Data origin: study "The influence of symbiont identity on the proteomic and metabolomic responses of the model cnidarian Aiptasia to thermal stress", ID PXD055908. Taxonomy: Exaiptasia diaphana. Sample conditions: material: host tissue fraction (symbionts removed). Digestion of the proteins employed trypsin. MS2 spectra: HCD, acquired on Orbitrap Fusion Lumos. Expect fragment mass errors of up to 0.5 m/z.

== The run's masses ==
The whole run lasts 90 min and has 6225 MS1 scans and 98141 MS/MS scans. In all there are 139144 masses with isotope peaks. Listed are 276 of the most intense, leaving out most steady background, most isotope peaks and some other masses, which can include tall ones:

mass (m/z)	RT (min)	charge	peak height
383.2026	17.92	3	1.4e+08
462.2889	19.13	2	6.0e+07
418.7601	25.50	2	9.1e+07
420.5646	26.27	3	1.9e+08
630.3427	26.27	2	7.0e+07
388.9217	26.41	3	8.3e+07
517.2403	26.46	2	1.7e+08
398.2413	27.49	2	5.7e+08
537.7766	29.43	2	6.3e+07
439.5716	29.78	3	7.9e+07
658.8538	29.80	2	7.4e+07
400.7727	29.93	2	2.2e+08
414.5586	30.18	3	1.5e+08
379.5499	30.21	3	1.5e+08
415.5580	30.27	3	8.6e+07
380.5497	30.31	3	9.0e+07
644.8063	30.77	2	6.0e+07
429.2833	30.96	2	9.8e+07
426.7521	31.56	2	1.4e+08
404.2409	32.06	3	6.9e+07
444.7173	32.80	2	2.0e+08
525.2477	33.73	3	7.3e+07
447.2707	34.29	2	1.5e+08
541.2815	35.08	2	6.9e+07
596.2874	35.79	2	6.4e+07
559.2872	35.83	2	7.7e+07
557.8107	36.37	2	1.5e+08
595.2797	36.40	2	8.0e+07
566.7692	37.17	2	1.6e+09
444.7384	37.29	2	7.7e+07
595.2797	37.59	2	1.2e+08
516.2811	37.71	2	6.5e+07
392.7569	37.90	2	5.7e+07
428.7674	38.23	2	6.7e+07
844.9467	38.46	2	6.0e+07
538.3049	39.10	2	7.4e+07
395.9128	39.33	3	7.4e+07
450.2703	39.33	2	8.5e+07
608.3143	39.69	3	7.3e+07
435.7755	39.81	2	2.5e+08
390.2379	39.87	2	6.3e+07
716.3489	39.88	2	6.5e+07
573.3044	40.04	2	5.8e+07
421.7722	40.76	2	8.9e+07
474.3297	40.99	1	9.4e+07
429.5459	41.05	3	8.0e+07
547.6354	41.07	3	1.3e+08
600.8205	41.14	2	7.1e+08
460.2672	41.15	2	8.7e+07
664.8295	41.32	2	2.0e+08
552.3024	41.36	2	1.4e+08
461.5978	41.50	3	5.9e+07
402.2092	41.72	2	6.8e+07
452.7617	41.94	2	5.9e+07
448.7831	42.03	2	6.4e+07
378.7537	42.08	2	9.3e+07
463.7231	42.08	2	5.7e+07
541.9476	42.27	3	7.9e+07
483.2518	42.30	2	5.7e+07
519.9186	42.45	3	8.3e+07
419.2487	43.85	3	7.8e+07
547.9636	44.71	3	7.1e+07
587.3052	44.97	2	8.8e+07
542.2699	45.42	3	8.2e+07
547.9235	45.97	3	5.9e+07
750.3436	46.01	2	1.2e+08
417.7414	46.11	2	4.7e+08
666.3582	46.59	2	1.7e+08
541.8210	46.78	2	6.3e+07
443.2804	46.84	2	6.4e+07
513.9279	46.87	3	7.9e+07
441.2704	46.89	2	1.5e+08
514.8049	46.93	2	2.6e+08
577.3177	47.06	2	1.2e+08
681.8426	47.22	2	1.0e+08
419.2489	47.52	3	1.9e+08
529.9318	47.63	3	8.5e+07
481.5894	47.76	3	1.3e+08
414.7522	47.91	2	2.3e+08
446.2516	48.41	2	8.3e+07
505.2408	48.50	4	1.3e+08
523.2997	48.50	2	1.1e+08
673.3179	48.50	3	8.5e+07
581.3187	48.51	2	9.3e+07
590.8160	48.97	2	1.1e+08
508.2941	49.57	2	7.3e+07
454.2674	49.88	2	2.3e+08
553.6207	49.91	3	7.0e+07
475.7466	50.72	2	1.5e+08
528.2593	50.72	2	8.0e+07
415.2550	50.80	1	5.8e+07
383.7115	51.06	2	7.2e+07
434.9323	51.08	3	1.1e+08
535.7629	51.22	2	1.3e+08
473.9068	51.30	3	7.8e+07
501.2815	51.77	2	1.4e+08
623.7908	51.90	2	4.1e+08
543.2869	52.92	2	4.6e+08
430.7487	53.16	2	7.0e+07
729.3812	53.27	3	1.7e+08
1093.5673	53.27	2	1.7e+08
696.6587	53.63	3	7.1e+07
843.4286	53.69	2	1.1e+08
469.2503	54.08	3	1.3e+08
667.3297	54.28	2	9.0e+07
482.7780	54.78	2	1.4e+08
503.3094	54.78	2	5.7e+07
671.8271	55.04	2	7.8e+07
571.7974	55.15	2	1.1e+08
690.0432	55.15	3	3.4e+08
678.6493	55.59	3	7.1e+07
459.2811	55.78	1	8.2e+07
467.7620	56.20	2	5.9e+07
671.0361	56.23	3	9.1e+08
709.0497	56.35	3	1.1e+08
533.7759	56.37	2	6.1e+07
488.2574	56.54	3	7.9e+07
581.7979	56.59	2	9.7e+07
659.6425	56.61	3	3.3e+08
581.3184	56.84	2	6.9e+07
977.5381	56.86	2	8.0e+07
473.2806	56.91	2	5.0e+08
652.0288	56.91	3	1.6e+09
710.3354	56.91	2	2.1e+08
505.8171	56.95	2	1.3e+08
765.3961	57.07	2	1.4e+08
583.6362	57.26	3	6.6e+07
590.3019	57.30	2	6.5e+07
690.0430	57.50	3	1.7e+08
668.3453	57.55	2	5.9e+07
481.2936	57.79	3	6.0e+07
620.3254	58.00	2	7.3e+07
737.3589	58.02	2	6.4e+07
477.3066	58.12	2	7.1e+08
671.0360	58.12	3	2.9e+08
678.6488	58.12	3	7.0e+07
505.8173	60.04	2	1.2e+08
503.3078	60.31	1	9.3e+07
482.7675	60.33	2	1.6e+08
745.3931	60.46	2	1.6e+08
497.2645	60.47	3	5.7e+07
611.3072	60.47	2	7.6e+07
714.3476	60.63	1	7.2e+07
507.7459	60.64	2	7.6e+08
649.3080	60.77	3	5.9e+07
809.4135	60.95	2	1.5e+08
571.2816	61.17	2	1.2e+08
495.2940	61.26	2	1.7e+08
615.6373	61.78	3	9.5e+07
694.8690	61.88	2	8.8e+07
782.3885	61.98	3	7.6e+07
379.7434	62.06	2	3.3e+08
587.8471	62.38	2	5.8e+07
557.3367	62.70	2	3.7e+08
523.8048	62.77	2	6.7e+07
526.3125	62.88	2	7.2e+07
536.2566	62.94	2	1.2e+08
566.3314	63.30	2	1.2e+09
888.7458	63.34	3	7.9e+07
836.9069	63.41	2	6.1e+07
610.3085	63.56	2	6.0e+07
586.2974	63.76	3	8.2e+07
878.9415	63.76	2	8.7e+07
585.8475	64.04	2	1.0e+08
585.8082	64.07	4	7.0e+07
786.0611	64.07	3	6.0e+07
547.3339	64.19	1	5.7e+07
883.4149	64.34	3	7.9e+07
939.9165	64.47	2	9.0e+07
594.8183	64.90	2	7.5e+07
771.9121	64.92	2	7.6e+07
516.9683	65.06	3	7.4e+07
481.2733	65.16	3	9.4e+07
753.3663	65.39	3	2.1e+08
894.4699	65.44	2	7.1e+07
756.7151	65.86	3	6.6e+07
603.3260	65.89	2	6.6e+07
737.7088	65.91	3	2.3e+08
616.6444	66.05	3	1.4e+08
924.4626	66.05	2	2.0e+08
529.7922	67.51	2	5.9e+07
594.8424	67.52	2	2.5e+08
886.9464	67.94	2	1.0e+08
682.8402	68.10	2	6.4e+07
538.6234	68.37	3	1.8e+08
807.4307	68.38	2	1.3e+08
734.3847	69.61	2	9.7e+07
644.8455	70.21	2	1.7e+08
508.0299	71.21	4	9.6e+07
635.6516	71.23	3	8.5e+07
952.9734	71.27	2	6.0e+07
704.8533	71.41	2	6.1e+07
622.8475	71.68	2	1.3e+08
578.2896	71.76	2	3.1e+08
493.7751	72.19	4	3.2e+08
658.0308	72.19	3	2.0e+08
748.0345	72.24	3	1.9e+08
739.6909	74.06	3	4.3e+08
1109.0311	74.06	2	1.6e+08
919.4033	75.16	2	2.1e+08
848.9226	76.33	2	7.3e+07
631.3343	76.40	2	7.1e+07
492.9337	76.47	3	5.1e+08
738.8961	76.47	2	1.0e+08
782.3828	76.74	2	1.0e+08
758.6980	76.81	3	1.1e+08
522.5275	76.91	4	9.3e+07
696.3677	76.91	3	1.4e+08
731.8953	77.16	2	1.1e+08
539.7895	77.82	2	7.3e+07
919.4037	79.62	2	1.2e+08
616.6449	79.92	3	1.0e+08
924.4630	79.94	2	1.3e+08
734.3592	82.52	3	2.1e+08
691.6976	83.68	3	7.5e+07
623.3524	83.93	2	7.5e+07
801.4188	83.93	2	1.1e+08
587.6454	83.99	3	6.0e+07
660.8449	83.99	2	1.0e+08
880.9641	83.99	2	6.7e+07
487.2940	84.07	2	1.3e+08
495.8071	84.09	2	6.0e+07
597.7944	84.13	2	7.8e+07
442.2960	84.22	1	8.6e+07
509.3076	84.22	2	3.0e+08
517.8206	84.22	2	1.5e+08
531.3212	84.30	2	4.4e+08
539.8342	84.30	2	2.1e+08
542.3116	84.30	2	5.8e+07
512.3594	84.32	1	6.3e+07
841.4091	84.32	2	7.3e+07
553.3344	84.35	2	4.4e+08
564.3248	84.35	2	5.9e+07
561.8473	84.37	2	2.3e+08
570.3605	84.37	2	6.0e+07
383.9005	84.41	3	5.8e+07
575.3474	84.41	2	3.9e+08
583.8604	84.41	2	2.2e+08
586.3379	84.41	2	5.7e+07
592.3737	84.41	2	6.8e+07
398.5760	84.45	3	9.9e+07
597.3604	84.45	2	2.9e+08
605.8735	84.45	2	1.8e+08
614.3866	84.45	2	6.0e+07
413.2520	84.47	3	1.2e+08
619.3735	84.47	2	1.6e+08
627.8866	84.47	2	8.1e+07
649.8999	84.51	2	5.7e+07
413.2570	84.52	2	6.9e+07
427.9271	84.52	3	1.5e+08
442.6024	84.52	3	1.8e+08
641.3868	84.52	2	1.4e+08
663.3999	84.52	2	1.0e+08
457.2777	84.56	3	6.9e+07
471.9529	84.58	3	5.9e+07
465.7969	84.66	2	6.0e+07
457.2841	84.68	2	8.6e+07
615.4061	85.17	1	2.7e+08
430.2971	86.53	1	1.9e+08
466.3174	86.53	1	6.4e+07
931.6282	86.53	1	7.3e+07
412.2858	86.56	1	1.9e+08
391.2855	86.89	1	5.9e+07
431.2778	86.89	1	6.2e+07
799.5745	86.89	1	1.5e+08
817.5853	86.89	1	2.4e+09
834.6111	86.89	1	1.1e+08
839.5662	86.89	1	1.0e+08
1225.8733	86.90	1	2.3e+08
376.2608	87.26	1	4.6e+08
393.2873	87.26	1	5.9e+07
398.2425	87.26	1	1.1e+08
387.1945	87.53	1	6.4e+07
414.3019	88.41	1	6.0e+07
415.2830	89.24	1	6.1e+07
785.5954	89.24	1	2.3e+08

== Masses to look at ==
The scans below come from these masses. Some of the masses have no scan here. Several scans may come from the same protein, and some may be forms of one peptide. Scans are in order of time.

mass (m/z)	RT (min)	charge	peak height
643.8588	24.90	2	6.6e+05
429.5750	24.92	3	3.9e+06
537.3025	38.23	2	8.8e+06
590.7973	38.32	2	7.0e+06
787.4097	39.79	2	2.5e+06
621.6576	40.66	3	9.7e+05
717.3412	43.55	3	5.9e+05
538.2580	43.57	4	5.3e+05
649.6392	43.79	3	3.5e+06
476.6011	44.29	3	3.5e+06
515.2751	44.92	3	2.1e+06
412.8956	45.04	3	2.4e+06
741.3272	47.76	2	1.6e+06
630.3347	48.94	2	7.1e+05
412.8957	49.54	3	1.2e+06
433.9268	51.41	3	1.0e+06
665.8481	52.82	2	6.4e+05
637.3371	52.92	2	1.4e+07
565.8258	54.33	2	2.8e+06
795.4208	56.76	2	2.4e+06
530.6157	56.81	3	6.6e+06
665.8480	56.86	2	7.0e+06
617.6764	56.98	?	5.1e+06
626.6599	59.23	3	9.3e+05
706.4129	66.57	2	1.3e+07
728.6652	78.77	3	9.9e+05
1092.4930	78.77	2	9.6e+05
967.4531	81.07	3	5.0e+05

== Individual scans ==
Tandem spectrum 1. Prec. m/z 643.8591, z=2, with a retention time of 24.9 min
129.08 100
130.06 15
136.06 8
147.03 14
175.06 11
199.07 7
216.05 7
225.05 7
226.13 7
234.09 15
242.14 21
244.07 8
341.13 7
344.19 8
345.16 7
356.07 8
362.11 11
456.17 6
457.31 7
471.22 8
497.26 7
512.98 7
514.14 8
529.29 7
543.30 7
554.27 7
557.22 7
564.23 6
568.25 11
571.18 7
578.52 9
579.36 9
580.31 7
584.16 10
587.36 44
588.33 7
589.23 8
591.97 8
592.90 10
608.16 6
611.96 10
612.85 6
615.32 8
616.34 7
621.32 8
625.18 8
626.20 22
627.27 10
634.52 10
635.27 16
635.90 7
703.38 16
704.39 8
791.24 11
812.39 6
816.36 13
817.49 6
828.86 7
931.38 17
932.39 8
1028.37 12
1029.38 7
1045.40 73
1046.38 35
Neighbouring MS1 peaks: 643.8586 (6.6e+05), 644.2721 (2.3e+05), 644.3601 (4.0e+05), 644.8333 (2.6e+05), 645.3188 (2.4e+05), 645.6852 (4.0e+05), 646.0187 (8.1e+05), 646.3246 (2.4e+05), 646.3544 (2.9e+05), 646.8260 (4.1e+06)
Possible sequences:
1. LKNDLNNLQSK [near certain, 99%]
Assignments:
* 129.08 = y1-H2O
* 147.03 = y1
* 216.05 = y2-H2O
* 225.05 = b2-NH3
* 234.09 = y2
* 242.14 = b2
* 344.19 = y3-H2O
* 356.07 = b3
* 362.11 = y3
* 471.22 = b4
* 514.14 = y9-H2O^2
* 584.16 = b5
* 587.36 = y10^2
* 589.23 = y5
* 703.38 = y6
* 704.39 = y6 M+1
* 812.39 = b7
* 816.36 = y7
* 817.49 = y7 M+1
* 931.38 = y8
* 932.39 = y8 M+1
* 1028.37 = y9-NH3
* 1029.38 = y9-NH3 M+1
* 1045.40 = y9
* 1046.38 = y9 M+1

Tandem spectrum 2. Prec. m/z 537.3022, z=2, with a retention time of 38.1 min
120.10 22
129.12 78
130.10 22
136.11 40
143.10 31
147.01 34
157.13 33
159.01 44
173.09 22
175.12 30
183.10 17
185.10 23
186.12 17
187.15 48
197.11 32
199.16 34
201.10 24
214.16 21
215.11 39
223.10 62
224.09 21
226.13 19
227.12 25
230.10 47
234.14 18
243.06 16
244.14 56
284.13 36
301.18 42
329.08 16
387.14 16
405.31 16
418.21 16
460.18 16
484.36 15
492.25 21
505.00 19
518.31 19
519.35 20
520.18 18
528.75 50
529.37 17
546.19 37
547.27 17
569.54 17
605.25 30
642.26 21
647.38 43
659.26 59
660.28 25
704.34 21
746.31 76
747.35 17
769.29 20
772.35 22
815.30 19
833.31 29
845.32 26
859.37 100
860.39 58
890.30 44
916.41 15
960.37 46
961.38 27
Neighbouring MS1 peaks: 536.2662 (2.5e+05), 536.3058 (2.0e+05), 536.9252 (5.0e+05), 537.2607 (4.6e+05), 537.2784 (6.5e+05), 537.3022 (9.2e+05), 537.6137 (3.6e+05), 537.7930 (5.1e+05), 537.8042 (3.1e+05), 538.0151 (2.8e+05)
Possible sequences:
1. ITSLLQNER [near certain, 99%]
Assignments:
* 157.13 = y1-H2O
* 175.12 = y1
* 187.15 = a2
* 197.11 = b2-H2O
* 215.11 = b2
* 284.13 = b3-H2O
* 418.21 = y3
* 546.19 = y4
* 547.27 = y4 M+1
* 642.26 = y5-NH3
* 659.26 = y5
* 660.28 = y5 M+1
* 772.35 = y6
* 859.37 = y7
* 860.39 = y7 M+1
* 960.37 = y8
* 961.38 = y8 M+1

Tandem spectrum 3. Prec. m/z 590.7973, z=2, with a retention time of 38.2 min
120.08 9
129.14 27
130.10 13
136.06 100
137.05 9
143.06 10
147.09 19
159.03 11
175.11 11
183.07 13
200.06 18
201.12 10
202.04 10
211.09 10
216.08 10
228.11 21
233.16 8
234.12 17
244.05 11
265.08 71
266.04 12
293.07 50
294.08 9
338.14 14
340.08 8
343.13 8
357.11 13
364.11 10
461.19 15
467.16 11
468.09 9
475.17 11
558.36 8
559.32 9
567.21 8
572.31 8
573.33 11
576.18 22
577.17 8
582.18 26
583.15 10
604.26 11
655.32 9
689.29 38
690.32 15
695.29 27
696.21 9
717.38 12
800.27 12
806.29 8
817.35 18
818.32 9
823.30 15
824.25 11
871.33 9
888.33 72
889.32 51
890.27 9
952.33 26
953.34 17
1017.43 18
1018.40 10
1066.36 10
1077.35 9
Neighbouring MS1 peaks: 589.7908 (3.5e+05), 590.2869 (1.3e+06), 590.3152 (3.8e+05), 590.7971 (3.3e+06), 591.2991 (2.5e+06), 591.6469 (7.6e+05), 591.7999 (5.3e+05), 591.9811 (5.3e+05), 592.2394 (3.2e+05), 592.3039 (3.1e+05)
Possible sequences:
1. YEAQIDNLSK [near certain, 99%]
Assignments:
* 147.09 = y1
* 216.08 = y2-H2O
* 234.12 = y2
* 265.08 = a2
* 293.07 = b2
* 364.11 = b3
* 461.19 = y4
* 475.17 = b4-NH3
* 558.36 = y5-H2O
* 576.18 = y5
* 577.17 = y5 M+1
* 689.29 = y6
* 690.32 = y6 M+1
* 806.29 = a7
* 817.35 = y7
* 818.32 = y7 M+1
* 871.33 = y8-NH3
* 888.33 = y8
* 889.32 = y8 M+1
* 1017.43 = y9
* 1018.40 = y9 M+1

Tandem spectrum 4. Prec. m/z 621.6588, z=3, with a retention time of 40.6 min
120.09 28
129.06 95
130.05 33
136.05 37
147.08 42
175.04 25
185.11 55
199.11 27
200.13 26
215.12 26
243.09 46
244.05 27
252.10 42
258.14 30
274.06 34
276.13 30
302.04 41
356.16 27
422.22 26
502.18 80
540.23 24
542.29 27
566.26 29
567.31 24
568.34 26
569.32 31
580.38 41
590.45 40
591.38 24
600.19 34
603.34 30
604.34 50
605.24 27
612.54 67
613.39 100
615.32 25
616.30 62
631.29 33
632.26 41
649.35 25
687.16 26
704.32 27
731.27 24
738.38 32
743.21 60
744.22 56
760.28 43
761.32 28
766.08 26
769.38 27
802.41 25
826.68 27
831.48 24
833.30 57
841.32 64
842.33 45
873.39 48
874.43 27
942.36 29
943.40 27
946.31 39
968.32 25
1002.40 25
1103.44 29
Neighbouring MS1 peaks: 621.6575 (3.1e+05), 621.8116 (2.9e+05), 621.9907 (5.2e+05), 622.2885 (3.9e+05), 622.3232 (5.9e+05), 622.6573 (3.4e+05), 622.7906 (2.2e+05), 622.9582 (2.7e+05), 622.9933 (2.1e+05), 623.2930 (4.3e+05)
Possible sequences:
1. M(ox)KGE(cam)LQTELENEKLK [toss-up, 40%]
2. (cam)-M(ox)KGELQTELENEKLK [long shot, 30%]
These differ only in where the modification sits.
Assignments (best match):
* 129.06 = y1-H2O
* 147.08 = y1
* 258.14 = b2-H2O
* 276.13 = b2
* 422.22 = b7-H2O^2
* 502.18 = y8^2
* 616.30 = y10^2
* 631.29 = y5
* 632.26 = b5
* 738.38 = b12^2
* 760.28 = b6 or y6
* 766.08 = y12^2
* 802.41 = b13^2
* 873.39 = y7
* 874.43 = y7 M+1
* 1002.40 = y8
* 1103.44 = b9 or y9

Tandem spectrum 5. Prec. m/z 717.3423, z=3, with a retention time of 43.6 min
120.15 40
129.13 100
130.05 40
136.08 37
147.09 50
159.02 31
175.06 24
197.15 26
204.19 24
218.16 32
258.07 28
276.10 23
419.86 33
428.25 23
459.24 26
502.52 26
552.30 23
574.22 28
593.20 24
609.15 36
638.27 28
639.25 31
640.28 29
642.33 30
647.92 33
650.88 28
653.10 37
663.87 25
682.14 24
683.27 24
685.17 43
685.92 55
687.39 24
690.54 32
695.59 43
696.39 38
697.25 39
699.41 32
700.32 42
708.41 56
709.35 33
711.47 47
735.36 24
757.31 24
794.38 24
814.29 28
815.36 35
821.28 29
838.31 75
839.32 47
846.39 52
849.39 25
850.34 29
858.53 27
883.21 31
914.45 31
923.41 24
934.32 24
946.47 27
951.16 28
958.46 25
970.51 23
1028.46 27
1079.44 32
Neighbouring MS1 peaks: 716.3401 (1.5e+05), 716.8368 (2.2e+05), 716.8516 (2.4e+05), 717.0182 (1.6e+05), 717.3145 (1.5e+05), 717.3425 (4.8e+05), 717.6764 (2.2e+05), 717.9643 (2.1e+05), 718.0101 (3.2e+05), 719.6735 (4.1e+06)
Possible sequences:
1. M(ox)SAEKEELHNDYIDLQAK [near certain, 99%]
Assignments:
* 120.15 = a1
* 129.13 = y1-H2O
* 136.08 = imm(Y)
* 147.09 = y1
* 218.16 = y2
* 459.24 = y4
* 574.22 = y5
* 593.20 = b10^2
* 609.15 = y10^2
* 650.88 = b11^2
* 687.39 = y6
* 711.47 = prec-H2O^3
* 794.38 = y13^2
* 821.28 = b7
* 846.39 = b14^2
* 850.34 = y7
* 858.53 = y14^2
* 923.41 = y15^2
* 934.32 = b8
* 1079.44 = y9

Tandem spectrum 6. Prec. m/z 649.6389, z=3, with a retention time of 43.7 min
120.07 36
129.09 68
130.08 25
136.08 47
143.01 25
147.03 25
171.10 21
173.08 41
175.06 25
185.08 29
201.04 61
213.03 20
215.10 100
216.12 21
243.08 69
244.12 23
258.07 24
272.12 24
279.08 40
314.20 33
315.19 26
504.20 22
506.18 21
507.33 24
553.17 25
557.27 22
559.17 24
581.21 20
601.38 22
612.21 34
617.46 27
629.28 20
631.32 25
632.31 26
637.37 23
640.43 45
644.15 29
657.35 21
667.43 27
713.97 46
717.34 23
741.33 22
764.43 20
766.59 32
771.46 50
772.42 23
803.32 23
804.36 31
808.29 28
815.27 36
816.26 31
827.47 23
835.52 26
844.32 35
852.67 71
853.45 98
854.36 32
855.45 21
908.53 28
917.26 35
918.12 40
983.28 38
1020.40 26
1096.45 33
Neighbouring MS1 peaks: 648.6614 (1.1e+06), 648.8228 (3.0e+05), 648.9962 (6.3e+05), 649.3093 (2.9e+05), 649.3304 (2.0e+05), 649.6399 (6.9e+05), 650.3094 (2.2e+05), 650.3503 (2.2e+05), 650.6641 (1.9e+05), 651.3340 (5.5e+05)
Possible sequences:
1. LEYDNSELENKYTNSK [near certain, 99%]
Assignments:
* 129.09 = y1-H2O
* 136.08 = imm(Y)
* 147.03 = y1
* 215.10 = a2
* 243.08 = b2
* 612.21 = y5
* 713.97 = y12^2
* 771.46 = y13^2
* 852.67 = y14^2
* 854.36 = y7
* 855.45 = y7 M+1
* 908.53 = y15-H2O^2
* 917.26 = y15^2
* 983.28 = y8
* 1096.45 = y9

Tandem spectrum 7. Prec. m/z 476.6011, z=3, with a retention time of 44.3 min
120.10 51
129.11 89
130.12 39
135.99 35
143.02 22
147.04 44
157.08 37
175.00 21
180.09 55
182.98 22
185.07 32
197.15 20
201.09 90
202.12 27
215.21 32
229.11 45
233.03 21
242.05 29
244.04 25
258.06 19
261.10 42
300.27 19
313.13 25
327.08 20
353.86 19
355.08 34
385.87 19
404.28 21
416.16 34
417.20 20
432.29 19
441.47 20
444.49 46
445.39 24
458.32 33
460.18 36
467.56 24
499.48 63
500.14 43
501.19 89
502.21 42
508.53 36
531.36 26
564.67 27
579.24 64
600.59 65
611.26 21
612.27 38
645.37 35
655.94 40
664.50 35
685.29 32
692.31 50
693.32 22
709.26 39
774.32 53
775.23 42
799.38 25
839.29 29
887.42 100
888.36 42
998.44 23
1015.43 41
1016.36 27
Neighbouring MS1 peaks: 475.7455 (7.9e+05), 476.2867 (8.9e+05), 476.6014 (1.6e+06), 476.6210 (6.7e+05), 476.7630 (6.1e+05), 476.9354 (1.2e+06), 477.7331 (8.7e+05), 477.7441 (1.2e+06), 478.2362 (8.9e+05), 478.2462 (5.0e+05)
Possible sequences:
1. VEALQLENDKLR [near certain, 99%]
Assignments:
* 157.08 = y1-H2O
* 175.00 = y1
* 201.09 = a2
* 229.11 = b2
* 300.27 = b3
* 416.16 = y3
* 444.49 = y7^2
* 508.53 = y8^2
* 531.36 = y4
* 564.67 = y9^2
* 600.59 = y10^2
* 645.37 = y5
* 774.32 = y6
* 887.42 = y7
* 888.36 = y7 M+1
* 998.44 = y8-NH3
* 1015.43 = y8
* 1016.36 = y8 M+1

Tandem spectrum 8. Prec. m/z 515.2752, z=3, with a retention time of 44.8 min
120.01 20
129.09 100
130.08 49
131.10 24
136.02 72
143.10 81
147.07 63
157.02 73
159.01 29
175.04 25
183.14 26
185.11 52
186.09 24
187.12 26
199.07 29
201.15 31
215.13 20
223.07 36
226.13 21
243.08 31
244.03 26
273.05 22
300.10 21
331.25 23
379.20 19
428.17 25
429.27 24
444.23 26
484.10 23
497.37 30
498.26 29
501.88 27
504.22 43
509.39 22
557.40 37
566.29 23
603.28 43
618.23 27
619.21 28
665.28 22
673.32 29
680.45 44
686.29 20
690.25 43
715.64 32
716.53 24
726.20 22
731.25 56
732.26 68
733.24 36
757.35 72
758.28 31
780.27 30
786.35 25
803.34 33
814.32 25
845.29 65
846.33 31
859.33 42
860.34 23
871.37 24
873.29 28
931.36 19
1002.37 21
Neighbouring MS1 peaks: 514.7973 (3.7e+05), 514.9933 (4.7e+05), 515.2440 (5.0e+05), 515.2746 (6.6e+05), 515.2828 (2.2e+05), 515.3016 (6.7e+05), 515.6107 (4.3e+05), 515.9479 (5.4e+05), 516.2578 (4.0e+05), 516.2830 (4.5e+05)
Possible sequences:
1. IADLEAQLADSKNR [near certain, 99%]
Assignments:
* 157.02 = a2 or y1-H2O
* 175.04 = y1
* 185.11 = b2
* 300.10 = b3
* 428.17 = b8^2
* 501.88 = y9^2
* 504.22 = y4
* 509.39 = prec-H2O^3
* 566.29 = y10^2
* 619.21 = y5
* 673.32 = y6-NH3
* 680.45 = y12^2
* 690.25 = y6
* 715.64 = y13^2
* 803.34 = y7
* 931.36 = y8
* 1002.37 = y9

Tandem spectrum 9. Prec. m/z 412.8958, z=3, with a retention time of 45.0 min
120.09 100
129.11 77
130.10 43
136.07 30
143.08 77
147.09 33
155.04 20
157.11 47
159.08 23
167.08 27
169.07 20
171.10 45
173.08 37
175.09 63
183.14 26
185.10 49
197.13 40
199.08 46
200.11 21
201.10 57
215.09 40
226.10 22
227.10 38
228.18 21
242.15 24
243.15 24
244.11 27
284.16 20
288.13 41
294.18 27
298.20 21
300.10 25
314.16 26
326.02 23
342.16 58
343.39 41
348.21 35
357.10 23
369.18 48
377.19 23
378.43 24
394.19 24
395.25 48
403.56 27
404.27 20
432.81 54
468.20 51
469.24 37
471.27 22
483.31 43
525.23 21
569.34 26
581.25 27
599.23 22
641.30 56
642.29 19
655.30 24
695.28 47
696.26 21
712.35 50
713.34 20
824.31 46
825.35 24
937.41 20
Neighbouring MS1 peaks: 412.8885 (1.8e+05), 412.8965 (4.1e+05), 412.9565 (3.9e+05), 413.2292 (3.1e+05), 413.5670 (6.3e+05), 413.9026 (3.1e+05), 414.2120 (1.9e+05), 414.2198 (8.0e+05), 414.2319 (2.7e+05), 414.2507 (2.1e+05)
Possible sequences:
1. VAELENLVH(cam)R [very likely, 90%]
Assignments:
* 143.08 = a2
* 157.11 = y1-H2O
* 171.10 = b2
* 175.09 = y1
* 185.10 = y2^2
* 300.10 = b3
* 348.21 = y5^2
* 369.18 = y2
* 468.20 = y3
* 569.34 = y9^2
* 581.25 = y4
* 695.28 = y5
* 696.26 = y5 M+1
* 824.31 = y6
* 825.35 = y6 M+1
* 937.41 = y7

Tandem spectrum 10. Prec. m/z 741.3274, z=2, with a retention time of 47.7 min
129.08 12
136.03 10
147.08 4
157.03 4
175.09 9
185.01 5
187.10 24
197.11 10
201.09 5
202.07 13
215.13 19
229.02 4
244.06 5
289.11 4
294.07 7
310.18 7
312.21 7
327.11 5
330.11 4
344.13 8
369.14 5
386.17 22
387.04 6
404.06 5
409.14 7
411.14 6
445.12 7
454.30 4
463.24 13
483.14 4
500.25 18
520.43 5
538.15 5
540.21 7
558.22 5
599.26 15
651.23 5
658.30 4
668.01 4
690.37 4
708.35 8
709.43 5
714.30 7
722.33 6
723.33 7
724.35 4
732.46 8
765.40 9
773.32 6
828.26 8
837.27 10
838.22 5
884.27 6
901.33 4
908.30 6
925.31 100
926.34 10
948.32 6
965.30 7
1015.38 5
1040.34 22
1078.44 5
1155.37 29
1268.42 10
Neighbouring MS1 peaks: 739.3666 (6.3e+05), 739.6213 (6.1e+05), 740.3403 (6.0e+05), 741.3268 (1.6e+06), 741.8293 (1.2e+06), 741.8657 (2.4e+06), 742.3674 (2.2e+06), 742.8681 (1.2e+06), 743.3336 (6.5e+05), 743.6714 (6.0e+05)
Possible sequences:
1. SNSDLQDALEDM(ox)K [near certain, 99%]
Assignments:
* 129.08 = y1-H2O
* 147.08 = y1
* 185.01 = b2-NH3
* 202.07 = b2
* 289.11 = b3
* 294.07 = y2
* 386.17 = b4-H2O
* 404.06 = b4
* 409.14 = y3
* 483.14 = y8^2
* 500.25 = b5-NH3
* 538.15 = y4
* 651.23 = y5
* 722.33 = y6
* 837.27 = y7
* 838.22 = y7 M+1
* 948.32 = y8-NH3
* 965.30 = y8
* 1078.44 = y9

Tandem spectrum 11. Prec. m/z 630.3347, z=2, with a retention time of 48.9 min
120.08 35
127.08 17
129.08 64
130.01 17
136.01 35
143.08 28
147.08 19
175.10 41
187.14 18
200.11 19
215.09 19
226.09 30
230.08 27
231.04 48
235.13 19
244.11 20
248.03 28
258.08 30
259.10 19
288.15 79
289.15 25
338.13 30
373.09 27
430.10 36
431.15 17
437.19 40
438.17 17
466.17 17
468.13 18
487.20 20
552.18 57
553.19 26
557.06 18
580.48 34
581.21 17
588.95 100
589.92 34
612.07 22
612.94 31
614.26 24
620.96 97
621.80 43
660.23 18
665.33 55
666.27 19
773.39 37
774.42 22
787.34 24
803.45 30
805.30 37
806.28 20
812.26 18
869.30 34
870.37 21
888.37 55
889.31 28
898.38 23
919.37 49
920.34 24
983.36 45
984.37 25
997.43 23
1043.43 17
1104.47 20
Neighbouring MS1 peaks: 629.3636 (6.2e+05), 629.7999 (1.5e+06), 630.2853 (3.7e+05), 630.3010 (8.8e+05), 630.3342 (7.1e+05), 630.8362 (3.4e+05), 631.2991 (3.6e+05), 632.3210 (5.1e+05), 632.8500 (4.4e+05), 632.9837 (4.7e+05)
Possible sequences:
1. (ac)-SNKDSVIADLR [likely, 80%]
Assignments:
* 175.10 = y1
* 226.09 = b2-H2O
* 244.11 = b2
* 288.15 = y2
* 487.20 = b4
* 557.06 = b5-NH3 or y10-H2O^2
* 620.96 = prec-H2O^2
* 773.39 = y7
* 774.42 = y7 M+1
* 888.37 = y8
* 889.31 = y8 M+1

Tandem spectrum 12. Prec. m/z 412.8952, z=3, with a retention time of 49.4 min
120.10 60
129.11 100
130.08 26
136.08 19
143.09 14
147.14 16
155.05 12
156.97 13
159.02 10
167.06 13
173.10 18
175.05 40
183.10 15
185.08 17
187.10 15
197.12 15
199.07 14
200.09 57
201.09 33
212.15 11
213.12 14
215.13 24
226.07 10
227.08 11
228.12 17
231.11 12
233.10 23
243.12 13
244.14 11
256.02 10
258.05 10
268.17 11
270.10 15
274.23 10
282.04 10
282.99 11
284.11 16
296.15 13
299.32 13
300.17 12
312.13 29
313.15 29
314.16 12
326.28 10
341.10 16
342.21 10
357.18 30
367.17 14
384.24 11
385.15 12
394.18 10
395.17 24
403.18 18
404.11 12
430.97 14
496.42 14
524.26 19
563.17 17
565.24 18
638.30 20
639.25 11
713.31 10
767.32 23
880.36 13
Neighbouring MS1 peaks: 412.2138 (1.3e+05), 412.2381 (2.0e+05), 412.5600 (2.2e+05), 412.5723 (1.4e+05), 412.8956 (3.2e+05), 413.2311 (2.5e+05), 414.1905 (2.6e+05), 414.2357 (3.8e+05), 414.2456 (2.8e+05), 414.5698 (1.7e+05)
Possible sequences:
1. (cam)-VAELENLVHR [toss-up, 60%]
2. VAE(cam)LENLVHR [long shot, 5%]
These differ only in where the modification sits.
Assignments (best match):
* 129.11 = a1
* 175.05 = y1
* 200.09 = a2
* 228.12 = b2
* 312.13 = y2
* 357.18 = b6^2 or b3
* 384.24 = y6^2
* 394.18 = y3-NH3
* 524.26 = y4
* 638.30 = y5
* 639.25 = y5 M+1
* 713.31 = b6
* 767.32 = y6
* 880.36 = y7

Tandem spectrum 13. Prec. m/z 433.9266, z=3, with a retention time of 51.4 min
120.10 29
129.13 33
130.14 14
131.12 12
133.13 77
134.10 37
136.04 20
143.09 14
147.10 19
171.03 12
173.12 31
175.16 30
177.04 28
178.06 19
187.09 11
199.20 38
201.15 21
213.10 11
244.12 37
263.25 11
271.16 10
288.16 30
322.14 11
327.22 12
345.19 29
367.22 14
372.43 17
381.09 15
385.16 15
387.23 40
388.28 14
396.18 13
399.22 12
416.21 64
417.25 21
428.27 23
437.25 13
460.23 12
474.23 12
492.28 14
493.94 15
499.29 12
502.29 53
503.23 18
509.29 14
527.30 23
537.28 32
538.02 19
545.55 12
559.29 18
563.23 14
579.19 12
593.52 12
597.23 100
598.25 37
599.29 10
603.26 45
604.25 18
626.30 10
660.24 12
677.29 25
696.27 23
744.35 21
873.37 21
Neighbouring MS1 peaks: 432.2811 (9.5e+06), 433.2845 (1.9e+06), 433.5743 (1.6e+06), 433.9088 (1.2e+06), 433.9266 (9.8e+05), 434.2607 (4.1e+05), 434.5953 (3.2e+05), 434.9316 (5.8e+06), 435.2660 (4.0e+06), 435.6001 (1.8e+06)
Possible sequences:
1. IISLEGKVDGLR [near certain, 99%]
Assignments:
* 173.12 = y3^2
* 175.16 = y1
* 199.20 = a2
* 288.16 = y2
* 327.22 = y3-H2O
* 345.19 = y3
* 437.25 = y8^2
* 460.23 = y4
* 493.94 = y9^2
* 537.28 = y10^2
* 559.29 = y5
* 563.23 = b11^2
* 744.35 = y7
* 873.37 = y8

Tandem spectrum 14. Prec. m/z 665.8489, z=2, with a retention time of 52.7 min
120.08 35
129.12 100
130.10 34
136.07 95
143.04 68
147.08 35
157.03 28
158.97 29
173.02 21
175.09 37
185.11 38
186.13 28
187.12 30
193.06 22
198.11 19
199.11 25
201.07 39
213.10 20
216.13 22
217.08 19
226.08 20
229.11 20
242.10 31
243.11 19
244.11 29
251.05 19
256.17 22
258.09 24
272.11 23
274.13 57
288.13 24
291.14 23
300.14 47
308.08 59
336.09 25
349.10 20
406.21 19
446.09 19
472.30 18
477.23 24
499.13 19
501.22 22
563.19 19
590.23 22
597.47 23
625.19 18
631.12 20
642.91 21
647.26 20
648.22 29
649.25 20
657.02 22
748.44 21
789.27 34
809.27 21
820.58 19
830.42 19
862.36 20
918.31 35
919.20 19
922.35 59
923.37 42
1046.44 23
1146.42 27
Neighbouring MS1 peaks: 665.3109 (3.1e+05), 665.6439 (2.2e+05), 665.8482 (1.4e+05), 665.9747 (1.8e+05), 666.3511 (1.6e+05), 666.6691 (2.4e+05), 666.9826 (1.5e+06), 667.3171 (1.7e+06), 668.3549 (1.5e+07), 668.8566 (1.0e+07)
Compared with scan 8, this peptide measures about 213.12 Da lighter. Recurring here: scan 8's b2 and b3. Shifted by that mass: scan 8's y5 to 406.21 (y3 here), y6 to 477.23 (y4 here), y7 to 590.23 (y5 here), y9 to 789.27 (y7 here).
Possible sequences:
1. IADLEAQLAD(cam)SK [likely, 70%]
Assignments:
* 129.12 = y1-H2O
* 147.08 = y1
* 157.03 = a2
* 185.11 = b2
* 216.13 = y2-H2O
* 272.11 = a3
* 300.14 = b3
* 406.21 = y3
* 477.23 = y4
* 590.23 = y5
* 657.02 = prec-H2O^2
* 789.27 = y7
* 918.31 = y8
* 919.20 = y8 M+1
* 1146.42 = y10

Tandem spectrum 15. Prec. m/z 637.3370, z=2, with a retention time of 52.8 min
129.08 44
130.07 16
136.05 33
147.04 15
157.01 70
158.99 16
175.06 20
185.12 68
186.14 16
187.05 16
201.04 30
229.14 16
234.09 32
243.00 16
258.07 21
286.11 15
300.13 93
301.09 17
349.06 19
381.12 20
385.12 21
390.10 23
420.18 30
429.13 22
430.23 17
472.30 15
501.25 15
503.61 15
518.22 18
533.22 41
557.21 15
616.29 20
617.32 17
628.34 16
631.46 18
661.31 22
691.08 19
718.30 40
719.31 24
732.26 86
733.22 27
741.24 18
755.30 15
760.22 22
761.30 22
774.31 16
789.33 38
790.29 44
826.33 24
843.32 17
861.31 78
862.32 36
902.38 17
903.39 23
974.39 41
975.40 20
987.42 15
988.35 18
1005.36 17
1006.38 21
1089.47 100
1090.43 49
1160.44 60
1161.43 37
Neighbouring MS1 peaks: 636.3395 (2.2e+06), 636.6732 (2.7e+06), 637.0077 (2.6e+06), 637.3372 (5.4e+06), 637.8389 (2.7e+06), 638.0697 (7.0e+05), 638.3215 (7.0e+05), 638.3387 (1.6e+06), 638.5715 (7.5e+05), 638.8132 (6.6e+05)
Against scan 8, this peptide measures about 270.14 Da lighter. Shared peaks include that scan's b2 and b3. Shifted by that mass: that scan's y4 to 234.09 (y2 here), y5 to 349.06 (y3 here), y6 to 420.18 (y4 here), y7 to 533.22 (y5 here), y8 to 661.31 (y6 here).
Possible sequences:
1. IADLEAQLADSK [near certain, 99%]
Assignments:
* 129.08 = y1-H2O
* 147.04 = y1
* 157.01 = a2
* 185.12 = b2
* 234.09 = y2
* 300.13 = b3
* 349.06 = y3
* 385.12 = a4
* 420.18 = y4
* 533.22 = y5
* 628.34 = prec-H2O^2
* 661.31 = y6
* 732.26 = y7
* 733.22 = y7 M+1
* 741.24 = b7
* 843.32 = y8-H2O
* 861.31 = y8
* 862.32 = y8 M+1
* 974.39 = y9
* 975.40 = y9 M+1
* 1089.47 = y10
* 1090.43 = y10 M+1
* 1160.44 = y11
* 1161.43 = y11 M+1

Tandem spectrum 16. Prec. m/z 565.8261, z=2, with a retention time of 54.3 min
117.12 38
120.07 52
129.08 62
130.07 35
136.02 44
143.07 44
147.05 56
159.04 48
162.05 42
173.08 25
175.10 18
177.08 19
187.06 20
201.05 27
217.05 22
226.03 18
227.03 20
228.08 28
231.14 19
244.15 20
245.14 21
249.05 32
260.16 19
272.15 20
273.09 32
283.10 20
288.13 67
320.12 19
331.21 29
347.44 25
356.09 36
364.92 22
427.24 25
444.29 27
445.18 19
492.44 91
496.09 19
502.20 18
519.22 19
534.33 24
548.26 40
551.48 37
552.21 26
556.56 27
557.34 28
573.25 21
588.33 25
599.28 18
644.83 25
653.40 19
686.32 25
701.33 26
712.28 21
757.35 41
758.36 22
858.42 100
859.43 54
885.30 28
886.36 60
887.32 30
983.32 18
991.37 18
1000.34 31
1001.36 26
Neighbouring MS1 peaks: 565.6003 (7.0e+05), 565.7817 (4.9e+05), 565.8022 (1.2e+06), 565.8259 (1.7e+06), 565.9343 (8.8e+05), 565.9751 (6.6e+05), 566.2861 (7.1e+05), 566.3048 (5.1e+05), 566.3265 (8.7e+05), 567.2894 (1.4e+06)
Possible sequences:
1. (cam)-SQTALEIALK [likely, 65%]
Assignments:
* 117.12 = a1
* 129.08 = y1-H2O
* 147.05 = y1
* 245.14 = a2
* 260.16 = y2
* 273.09 = b2
* 331.21 = y3
* 356.09 = b3-H2O
* 427.24 = y4-NH3 or b4-H2O
* 444.29 = y4
* 445.18 = b4
* 573.25 = y5
* 686.32 = y6
* 757.35 = y7
* 758.36 = y7 M+1
* 858.42 = y8
* 859.43 = y8 M+1

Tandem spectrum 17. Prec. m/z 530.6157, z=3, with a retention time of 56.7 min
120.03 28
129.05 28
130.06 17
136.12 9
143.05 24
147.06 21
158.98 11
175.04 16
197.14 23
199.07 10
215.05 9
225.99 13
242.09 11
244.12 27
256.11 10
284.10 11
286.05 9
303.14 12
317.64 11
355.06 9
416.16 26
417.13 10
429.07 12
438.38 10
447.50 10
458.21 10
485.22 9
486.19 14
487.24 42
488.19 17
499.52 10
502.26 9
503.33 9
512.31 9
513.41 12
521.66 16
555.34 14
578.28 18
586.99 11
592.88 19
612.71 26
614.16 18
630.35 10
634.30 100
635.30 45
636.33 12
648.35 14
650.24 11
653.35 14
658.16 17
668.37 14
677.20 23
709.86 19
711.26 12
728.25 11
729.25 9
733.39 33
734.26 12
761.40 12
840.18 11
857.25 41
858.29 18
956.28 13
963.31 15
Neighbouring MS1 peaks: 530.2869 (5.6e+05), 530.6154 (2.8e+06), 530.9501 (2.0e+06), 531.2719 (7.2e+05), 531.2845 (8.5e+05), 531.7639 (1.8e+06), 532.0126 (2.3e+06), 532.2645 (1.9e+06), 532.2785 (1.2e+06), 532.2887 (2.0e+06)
Possible sequences:
1. KDELQNEVFALQR [near certain, 99%]
Assignments:
* 120.03 = imm(F)
* 175.04 = y1
* 286.05 = y2-NH3
* 303.14 = y2
* 317.64 = y5^2
* 355.06 = b3-H2O
* 416.16 = y3
* 417.13 = y3 M+1
* 429.07 = b7^2
* 458.21 = a4
* 486.19 = b4
* 487.24 = y4
* 488.19 = y4 M+1
* 614.16 = b5
* 634.30 = y5
* 635.30 = y5 M+1
* 728.25 = b6
* 733.39 = y6
* 734.26 = y6 M+1
* 857.25 = b7
* 858.29 = b7 M+1

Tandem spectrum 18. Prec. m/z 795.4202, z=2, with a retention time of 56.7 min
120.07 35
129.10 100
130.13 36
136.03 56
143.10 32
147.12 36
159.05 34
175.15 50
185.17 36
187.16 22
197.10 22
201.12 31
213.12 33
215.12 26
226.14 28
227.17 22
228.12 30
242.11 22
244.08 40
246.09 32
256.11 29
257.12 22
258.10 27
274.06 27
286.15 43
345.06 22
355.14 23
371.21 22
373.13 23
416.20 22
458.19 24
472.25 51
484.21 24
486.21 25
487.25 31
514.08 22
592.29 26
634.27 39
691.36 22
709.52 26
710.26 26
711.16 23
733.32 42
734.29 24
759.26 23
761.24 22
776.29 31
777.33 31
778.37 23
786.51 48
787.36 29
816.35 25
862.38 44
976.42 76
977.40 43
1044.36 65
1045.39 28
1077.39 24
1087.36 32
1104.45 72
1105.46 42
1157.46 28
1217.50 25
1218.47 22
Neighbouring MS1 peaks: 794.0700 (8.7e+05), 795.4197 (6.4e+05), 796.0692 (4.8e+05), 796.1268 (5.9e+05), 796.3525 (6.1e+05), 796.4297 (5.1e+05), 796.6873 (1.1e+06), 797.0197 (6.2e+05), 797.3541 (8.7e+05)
The same neutral mass as scan 17, in a different charge state and at about the same time. The peaks in common include scan 17's b4, y1, y3, y4, y5 and y6.
Possible sequences:
1. KDELQNEVFALQR [near certain, 99%]
Assignments:
* 120.07 = imm(F)
* 175.15 = y1
* 226.14 = b2-H2O
* 244.08 = b2
* 345.06 = a3
* 355.14 = b3-H2O
* 373.13 = b3
* 416.20 = y3
* 458.19 = a4
* 486.21 = b4
* 487.25 = y4
* 634.27 = y5
* 710.26 = b6-H2O
* 733.32 = y6
* 734.29 = y6 M+1
* 786.51 = prec-H2O^2
* 862.38 = y7
* 976.42 = y8
* 977.40 = y8 M+1
* 1104.45 = y9
* 1105.46 = y9 M+1
* 1157.46 = b10-NH3
* 1217.50 = y10
* 1218.47 = y10 M+1

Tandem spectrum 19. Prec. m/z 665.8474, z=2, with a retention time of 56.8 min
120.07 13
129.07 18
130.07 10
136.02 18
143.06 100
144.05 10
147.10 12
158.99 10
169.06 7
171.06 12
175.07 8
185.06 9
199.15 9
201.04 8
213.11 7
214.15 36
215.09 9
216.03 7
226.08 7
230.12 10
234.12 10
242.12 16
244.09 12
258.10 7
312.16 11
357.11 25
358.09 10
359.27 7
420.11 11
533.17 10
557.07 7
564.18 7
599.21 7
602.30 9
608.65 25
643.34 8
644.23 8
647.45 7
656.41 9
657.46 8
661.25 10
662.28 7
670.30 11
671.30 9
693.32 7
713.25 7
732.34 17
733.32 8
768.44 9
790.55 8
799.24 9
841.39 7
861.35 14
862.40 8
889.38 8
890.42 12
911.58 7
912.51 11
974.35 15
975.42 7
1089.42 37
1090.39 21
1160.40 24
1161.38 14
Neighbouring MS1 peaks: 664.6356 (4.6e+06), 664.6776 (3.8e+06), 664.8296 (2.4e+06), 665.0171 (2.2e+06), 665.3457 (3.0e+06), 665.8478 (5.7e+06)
Relative to scan 15, this peptide measures about 57.02 Da heavier. Recurring here: scan 15's y4, y5, y6, y7, y8, y9, y10 and y11. Shifted by that mass: scan 15's b2 to 242.12, b3 to 357.11.
Possible sequences:
1. (cam)-IADLEAQLADSK [likely, 80%]
Assignments:
* 129.07 = y1-H2O
* 143.06 = a1
* 147.10 = y1
* 171.06 = b1
* 214.15 = a2
* 234.12 = y2
* 242.12 = b2
* 357.11 = b3
* 420.11 = y4
* 533.17 = y5
* 599.21 = b5
* 643.34 = y6-H2O
* 644.23 = y6-NH3
* 661.25 = y6
* 670.30 = b6
* 732.34 = y7
* 733.32 = y7 M+1
* 861.35 = y8
* 862.40 = y8 M+1
* 911.58 = b8
* 974.35 = y9
* 975.42 = y9 M+1
* 1089.42 = y10
* 1090.39 = y10 M+1
* 1160.40 = y11
* 1161.38 = y11 M+1

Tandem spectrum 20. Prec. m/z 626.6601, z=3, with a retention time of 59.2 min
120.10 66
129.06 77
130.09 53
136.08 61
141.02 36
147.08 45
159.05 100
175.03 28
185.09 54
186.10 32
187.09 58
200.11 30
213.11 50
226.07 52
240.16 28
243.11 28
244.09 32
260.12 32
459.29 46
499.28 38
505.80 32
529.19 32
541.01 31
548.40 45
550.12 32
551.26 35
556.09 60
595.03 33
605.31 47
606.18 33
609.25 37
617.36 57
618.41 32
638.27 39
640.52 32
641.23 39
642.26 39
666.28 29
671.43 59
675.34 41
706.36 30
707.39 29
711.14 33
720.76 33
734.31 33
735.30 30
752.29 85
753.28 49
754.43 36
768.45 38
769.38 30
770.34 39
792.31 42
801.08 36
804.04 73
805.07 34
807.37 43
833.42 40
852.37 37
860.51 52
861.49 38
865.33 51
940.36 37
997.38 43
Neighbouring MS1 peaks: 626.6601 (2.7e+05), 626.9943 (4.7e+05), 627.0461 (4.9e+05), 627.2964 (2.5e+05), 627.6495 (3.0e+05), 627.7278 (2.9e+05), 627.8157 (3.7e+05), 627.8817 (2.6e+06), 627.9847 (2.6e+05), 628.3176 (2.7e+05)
Possible sequences:
1. (cam)-KVEDLQNELNSYQLK [toss-up, 55%]
2. KVE(cam)DLQNELNSYQLK [long shot, 10%]
3. KVED(cam)LQNELNSYQLK [long shot, 5%]
These differ only in where the modification sits.
Assignments (best match):
* 129.06 = y1-H2O
* 136.08 = imm(Y)
* 147.08 = y1
* 243.11 = y2-NH3
* 260.12 = y2
* 529.19 = b4
* 551.26 = y4
* 638.27 = y5
* 666.28 = y11-H2O^2
* 675.34 = y11^2
* 752.29 = y6
* 753.28 = y6 M+1
* 770.34 = b6
* 865.33 = y7

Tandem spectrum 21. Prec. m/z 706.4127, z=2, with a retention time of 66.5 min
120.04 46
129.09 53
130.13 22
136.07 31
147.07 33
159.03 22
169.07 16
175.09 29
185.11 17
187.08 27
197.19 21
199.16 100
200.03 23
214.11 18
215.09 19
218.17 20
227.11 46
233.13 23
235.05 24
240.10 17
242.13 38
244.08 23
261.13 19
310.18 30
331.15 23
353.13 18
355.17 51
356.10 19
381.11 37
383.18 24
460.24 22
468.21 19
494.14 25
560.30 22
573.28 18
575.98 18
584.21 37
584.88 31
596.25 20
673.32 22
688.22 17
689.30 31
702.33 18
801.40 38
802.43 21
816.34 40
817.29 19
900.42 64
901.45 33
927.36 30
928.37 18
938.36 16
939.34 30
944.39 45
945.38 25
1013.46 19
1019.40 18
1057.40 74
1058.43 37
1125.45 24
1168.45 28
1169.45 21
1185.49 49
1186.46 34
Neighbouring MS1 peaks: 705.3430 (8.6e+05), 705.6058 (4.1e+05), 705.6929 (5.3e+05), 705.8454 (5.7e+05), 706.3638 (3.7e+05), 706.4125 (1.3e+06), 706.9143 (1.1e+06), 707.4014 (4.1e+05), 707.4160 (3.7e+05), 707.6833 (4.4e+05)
Possible sequences:
1. IIQLQNELELAK [near certain, 99%]
Assignments:
* 129.09 = y1-H2O
* 147.07 = y1
* 199.16 = a2
* 218.17 = y2
* 227.11 = b2
* 331.15 = y3
* 355.17 = b3
* 460.24 = y4
* 468.21 = b4
* 573.28 = y5
* 596.25 = b5
* 702.33 = y6
* 816.34 = y7
* 817.29 = y7 M+1
* 944.39 = y8
* 945.38 = y8 M+1
* 1057.40 = y9
* 1058.43 = y9 M+1
* 1185.49 = y10
* 1186.46 = y10 M+1

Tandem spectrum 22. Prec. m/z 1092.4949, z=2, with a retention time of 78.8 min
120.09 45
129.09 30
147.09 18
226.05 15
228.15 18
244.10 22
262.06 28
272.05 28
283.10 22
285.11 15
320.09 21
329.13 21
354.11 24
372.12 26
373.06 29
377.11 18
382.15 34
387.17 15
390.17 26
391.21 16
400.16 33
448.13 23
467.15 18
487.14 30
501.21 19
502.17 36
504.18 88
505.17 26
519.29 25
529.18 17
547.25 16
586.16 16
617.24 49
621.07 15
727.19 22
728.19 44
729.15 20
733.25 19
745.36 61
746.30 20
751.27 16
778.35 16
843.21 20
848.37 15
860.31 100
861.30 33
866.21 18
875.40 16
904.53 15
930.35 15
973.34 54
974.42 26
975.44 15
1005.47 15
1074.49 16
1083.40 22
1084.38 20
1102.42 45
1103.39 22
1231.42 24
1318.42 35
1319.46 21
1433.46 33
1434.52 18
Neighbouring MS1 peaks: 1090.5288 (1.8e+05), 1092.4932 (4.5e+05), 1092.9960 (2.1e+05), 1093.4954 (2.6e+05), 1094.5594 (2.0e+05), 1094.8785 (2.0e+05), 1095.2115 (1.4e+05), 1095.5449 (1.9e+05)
Possible sequences:
1. AGVGDFGFDSEEIDQLNQDK [near certain, 99%]
Assignments:
* 120.09 = imm(F)
* 129.09 = b2 or y1-H2O
* 147.09 = y1
* 228.15 = b3
* 244.10 = y2-H2O
* 262.06 = y2
* 285.11 = b4
* 372.12 = a5 or y3-H2O
* 373.06 = y3-NH3
* 382.15 = b5-H2O
* 390.17 = y3
* 400.16 = b5
* 487.14 = y4-NH3
* 504.18 = y4
* 505.17 = y4 M+1
* 519.29 = a6
* 529.18 = b6-H2O
* 547.25 = b6
* 586.16 = b7-H2O
* 617.24 = y5
* 733.25 = b8-H2O
* 745.36 = y6
* 746.30 = y6 M+1
* 751.27 = b8
* 843.21 = y7-NH3
* 848.37 = b9-H2O
* 860.31 = y7
* 861.30 = y7 M+1
* 866.21 = b9
* 973.34 = y8
* 974.42 = y8 M+1
* 1083.40 = prec-H2O^2
* 1102.42 = y9
* 1103.39 = y9 M+1
* 1231.42 = y10
* 1318.42 = y11
* 1319.46 = y11 M+1
* 1433.46 = y12
* 1434.52 = y12 M+1

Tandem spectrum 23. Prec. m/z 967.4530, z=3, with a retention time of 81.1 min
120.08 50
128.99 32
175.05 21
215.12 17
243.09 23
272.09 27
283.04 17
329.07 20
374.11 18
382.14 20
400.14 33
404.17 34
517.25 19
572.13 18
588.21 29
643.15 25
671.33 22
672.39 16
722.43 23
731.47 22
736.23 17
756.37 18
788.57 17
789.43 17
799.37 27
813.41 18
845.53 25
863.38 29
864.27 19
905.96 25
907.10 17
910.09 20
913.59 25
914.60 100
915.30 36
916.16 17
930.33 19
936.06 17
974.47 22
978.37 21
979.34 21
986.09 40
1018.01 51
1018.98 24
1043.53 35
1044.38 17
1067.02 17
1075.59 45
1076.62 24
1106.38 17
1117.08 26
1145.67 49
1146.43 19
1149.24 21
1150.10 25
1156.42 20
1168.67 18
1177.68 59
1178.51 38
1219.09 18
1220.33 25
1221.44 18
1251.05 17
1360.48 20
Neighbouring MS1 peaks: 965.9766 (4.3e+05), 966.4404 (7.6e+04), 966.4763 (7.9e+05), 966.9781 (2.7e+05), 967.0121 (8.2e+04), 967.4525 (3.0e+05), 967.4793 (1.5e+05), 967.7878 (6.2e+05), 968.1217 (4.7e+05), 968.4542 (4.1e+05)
Relative to scan 22, this peptide measures about 716.36 Da heavier. Recurring here: scan 22's b5. Moved by the same mass: scan 22's y1 to 863.38 (y7 here), y2 to 978.37 (y8 here), y3 to 1106.38 (y9 here).
Possible sequences:
1. AGVGDFGFDSEEIDQLNQDKM(ox)ALTQR [near certain, 99%]
Assignments:
* 120.08 = imm(F)
* 128.99 = b2
* 175.05 = y1
* 382.14 = b5-H2O
* 400.14 = b5
* 404.17 = y3
* 517.25 = y4
* 588.21 = y5
* 731.47 = y12^2
* 845.53 = y14^2
* 863.38 = y7
* 864.27 = y7 M+1
* 910.09 = y15^2
* 974.47 = y16^2
* 978.37 = y8
* 1018.01 = y17^2
* 1075.59 = y18^2
* 1106.38 = y9
* 1149.24 = y19^2
* 1168.67 = y20-H2O^2
* 1177.68 = y20^2
* 1251.05 = y21^2

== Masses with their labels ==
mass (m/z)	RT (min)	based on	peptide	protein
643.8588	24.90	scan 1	LKNDLNNLQSK	Uncharacterized protein (A0A913XCH2)
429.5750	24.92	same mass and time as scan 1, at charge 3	LKNDLNNLQSK	Uncharacterized protein (A0A913XCH2)
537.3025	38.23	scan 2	ITSLLQNER	Uncharacterized protein (A0A913XCH2)
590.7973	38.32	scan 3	YEAQIDNLSK	Uncharacterized protein (A0A913XCH2)
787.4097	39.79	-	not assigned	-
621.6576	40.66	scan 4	M(ox)KGE(cam)LQTELENEKLK (only a guess)	Uncharacterized protein (A0A913XCH2), if the peptide is right
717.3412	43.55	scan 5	M(ox)SAEKEELHNDYIDLQAK	Uncharacterized protein (A0A913XCH2)
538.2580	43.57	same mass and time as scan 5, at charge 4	M(ox)SAEKEELHNDYIDLQAK	Uncharacterized protein (A0A913XCH2)
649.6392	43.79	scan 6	LEYDNSELENKYTNSK	Uncharacterized protein (A0A913XCH2)
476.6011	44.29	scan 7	VEALQLENDKLR	Uncharacterized protein (A0A913XCH2)
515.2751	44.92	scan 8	IADLEAQLADSKNR	Uncharacterized protein (A0A913XCH2)
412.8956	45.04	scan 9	VAELENLVH(cam)R	Uncharacterized protein (A0A913XCH2)
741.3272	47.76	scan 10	SNSDLQDALEDM(ox)K	Uncharacterized protein (A0A913XCH2)
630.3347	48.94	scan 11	(ac)-SNKDSVIADLR (uncertain)	Uncharacterized protein (A0A913XCH2), if the peptide is right
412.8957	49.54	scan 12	(cam)-VAELENLVHR (uncertain)	Uncharacterized protein (A0A913XCH2), if the peptide is right
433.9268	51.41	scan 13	IISLEGKVDGLR	Uncharacterized protein (A0A913XCH2)
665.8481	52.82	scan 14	IADLEAQLAD(cam)SK (uncertain)	Uncharacterized protein (A0A913XCH2), if the peptide is right
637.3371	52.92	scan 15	IADLEAQLADSK	Uncharacterized protein (A0A913XCH2)
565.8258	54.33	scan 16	(cam)-SQTALEIALK (uncertain)	Uncharacterized protein (A0A913XCH2), if the peptide is right
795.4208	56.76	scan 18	KDELQNEVFALQR	Uncharacterized protein (A0A913XCH2)
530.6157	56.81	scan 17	KDELQNEVFALQR	Uncharacterized protein (A0A913XCH2)
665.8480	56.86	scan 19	(cam)-IADLEAQLADSK (uncertain)	Uncharacterized protein (A0A913XCH2), if the peptide is right
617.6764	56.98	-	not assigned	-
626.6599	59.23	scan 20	(cam)-KVEDLQNELNSYQLK (uncertain)	Uncharacterized protein (A0A913XCH2), if the peptide is right
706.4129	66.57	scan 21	IIQLQNELELAK	Uncharacterized protein (A0A913XCH2)
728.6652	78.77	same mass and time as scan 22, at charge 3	AGVGDFGFDSEEIDQLNQDK	Uncharacterized protein (A0A913XCH2)
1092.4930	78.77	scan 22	AGVGDFGFDSEEIDQLNQDK	Uncharacterized protein (A0A913XCH2)
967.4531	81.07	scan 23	AGVGDFGFDSEEIDQLNQDKM(ox)ALTQR	Uncharacterized protein (A0A913XCH2)

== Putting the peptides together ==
- Scans 1, 2, 3, 5, 6, 7, 8, 9, 10, 13, 15, 17, 18, 21, 22 and 23: 15 peptides of Uncharacterized protein (A0A913XCH2). These scans cover residues 207-224, 253-262, 320-331, 361-373, 376-388, 404-412, 418-443, 463-514, 548-558 and 608-619 of its 3012 residues. Scans 4, 11, 12, 14, 16, 19 and 20 may belong here too.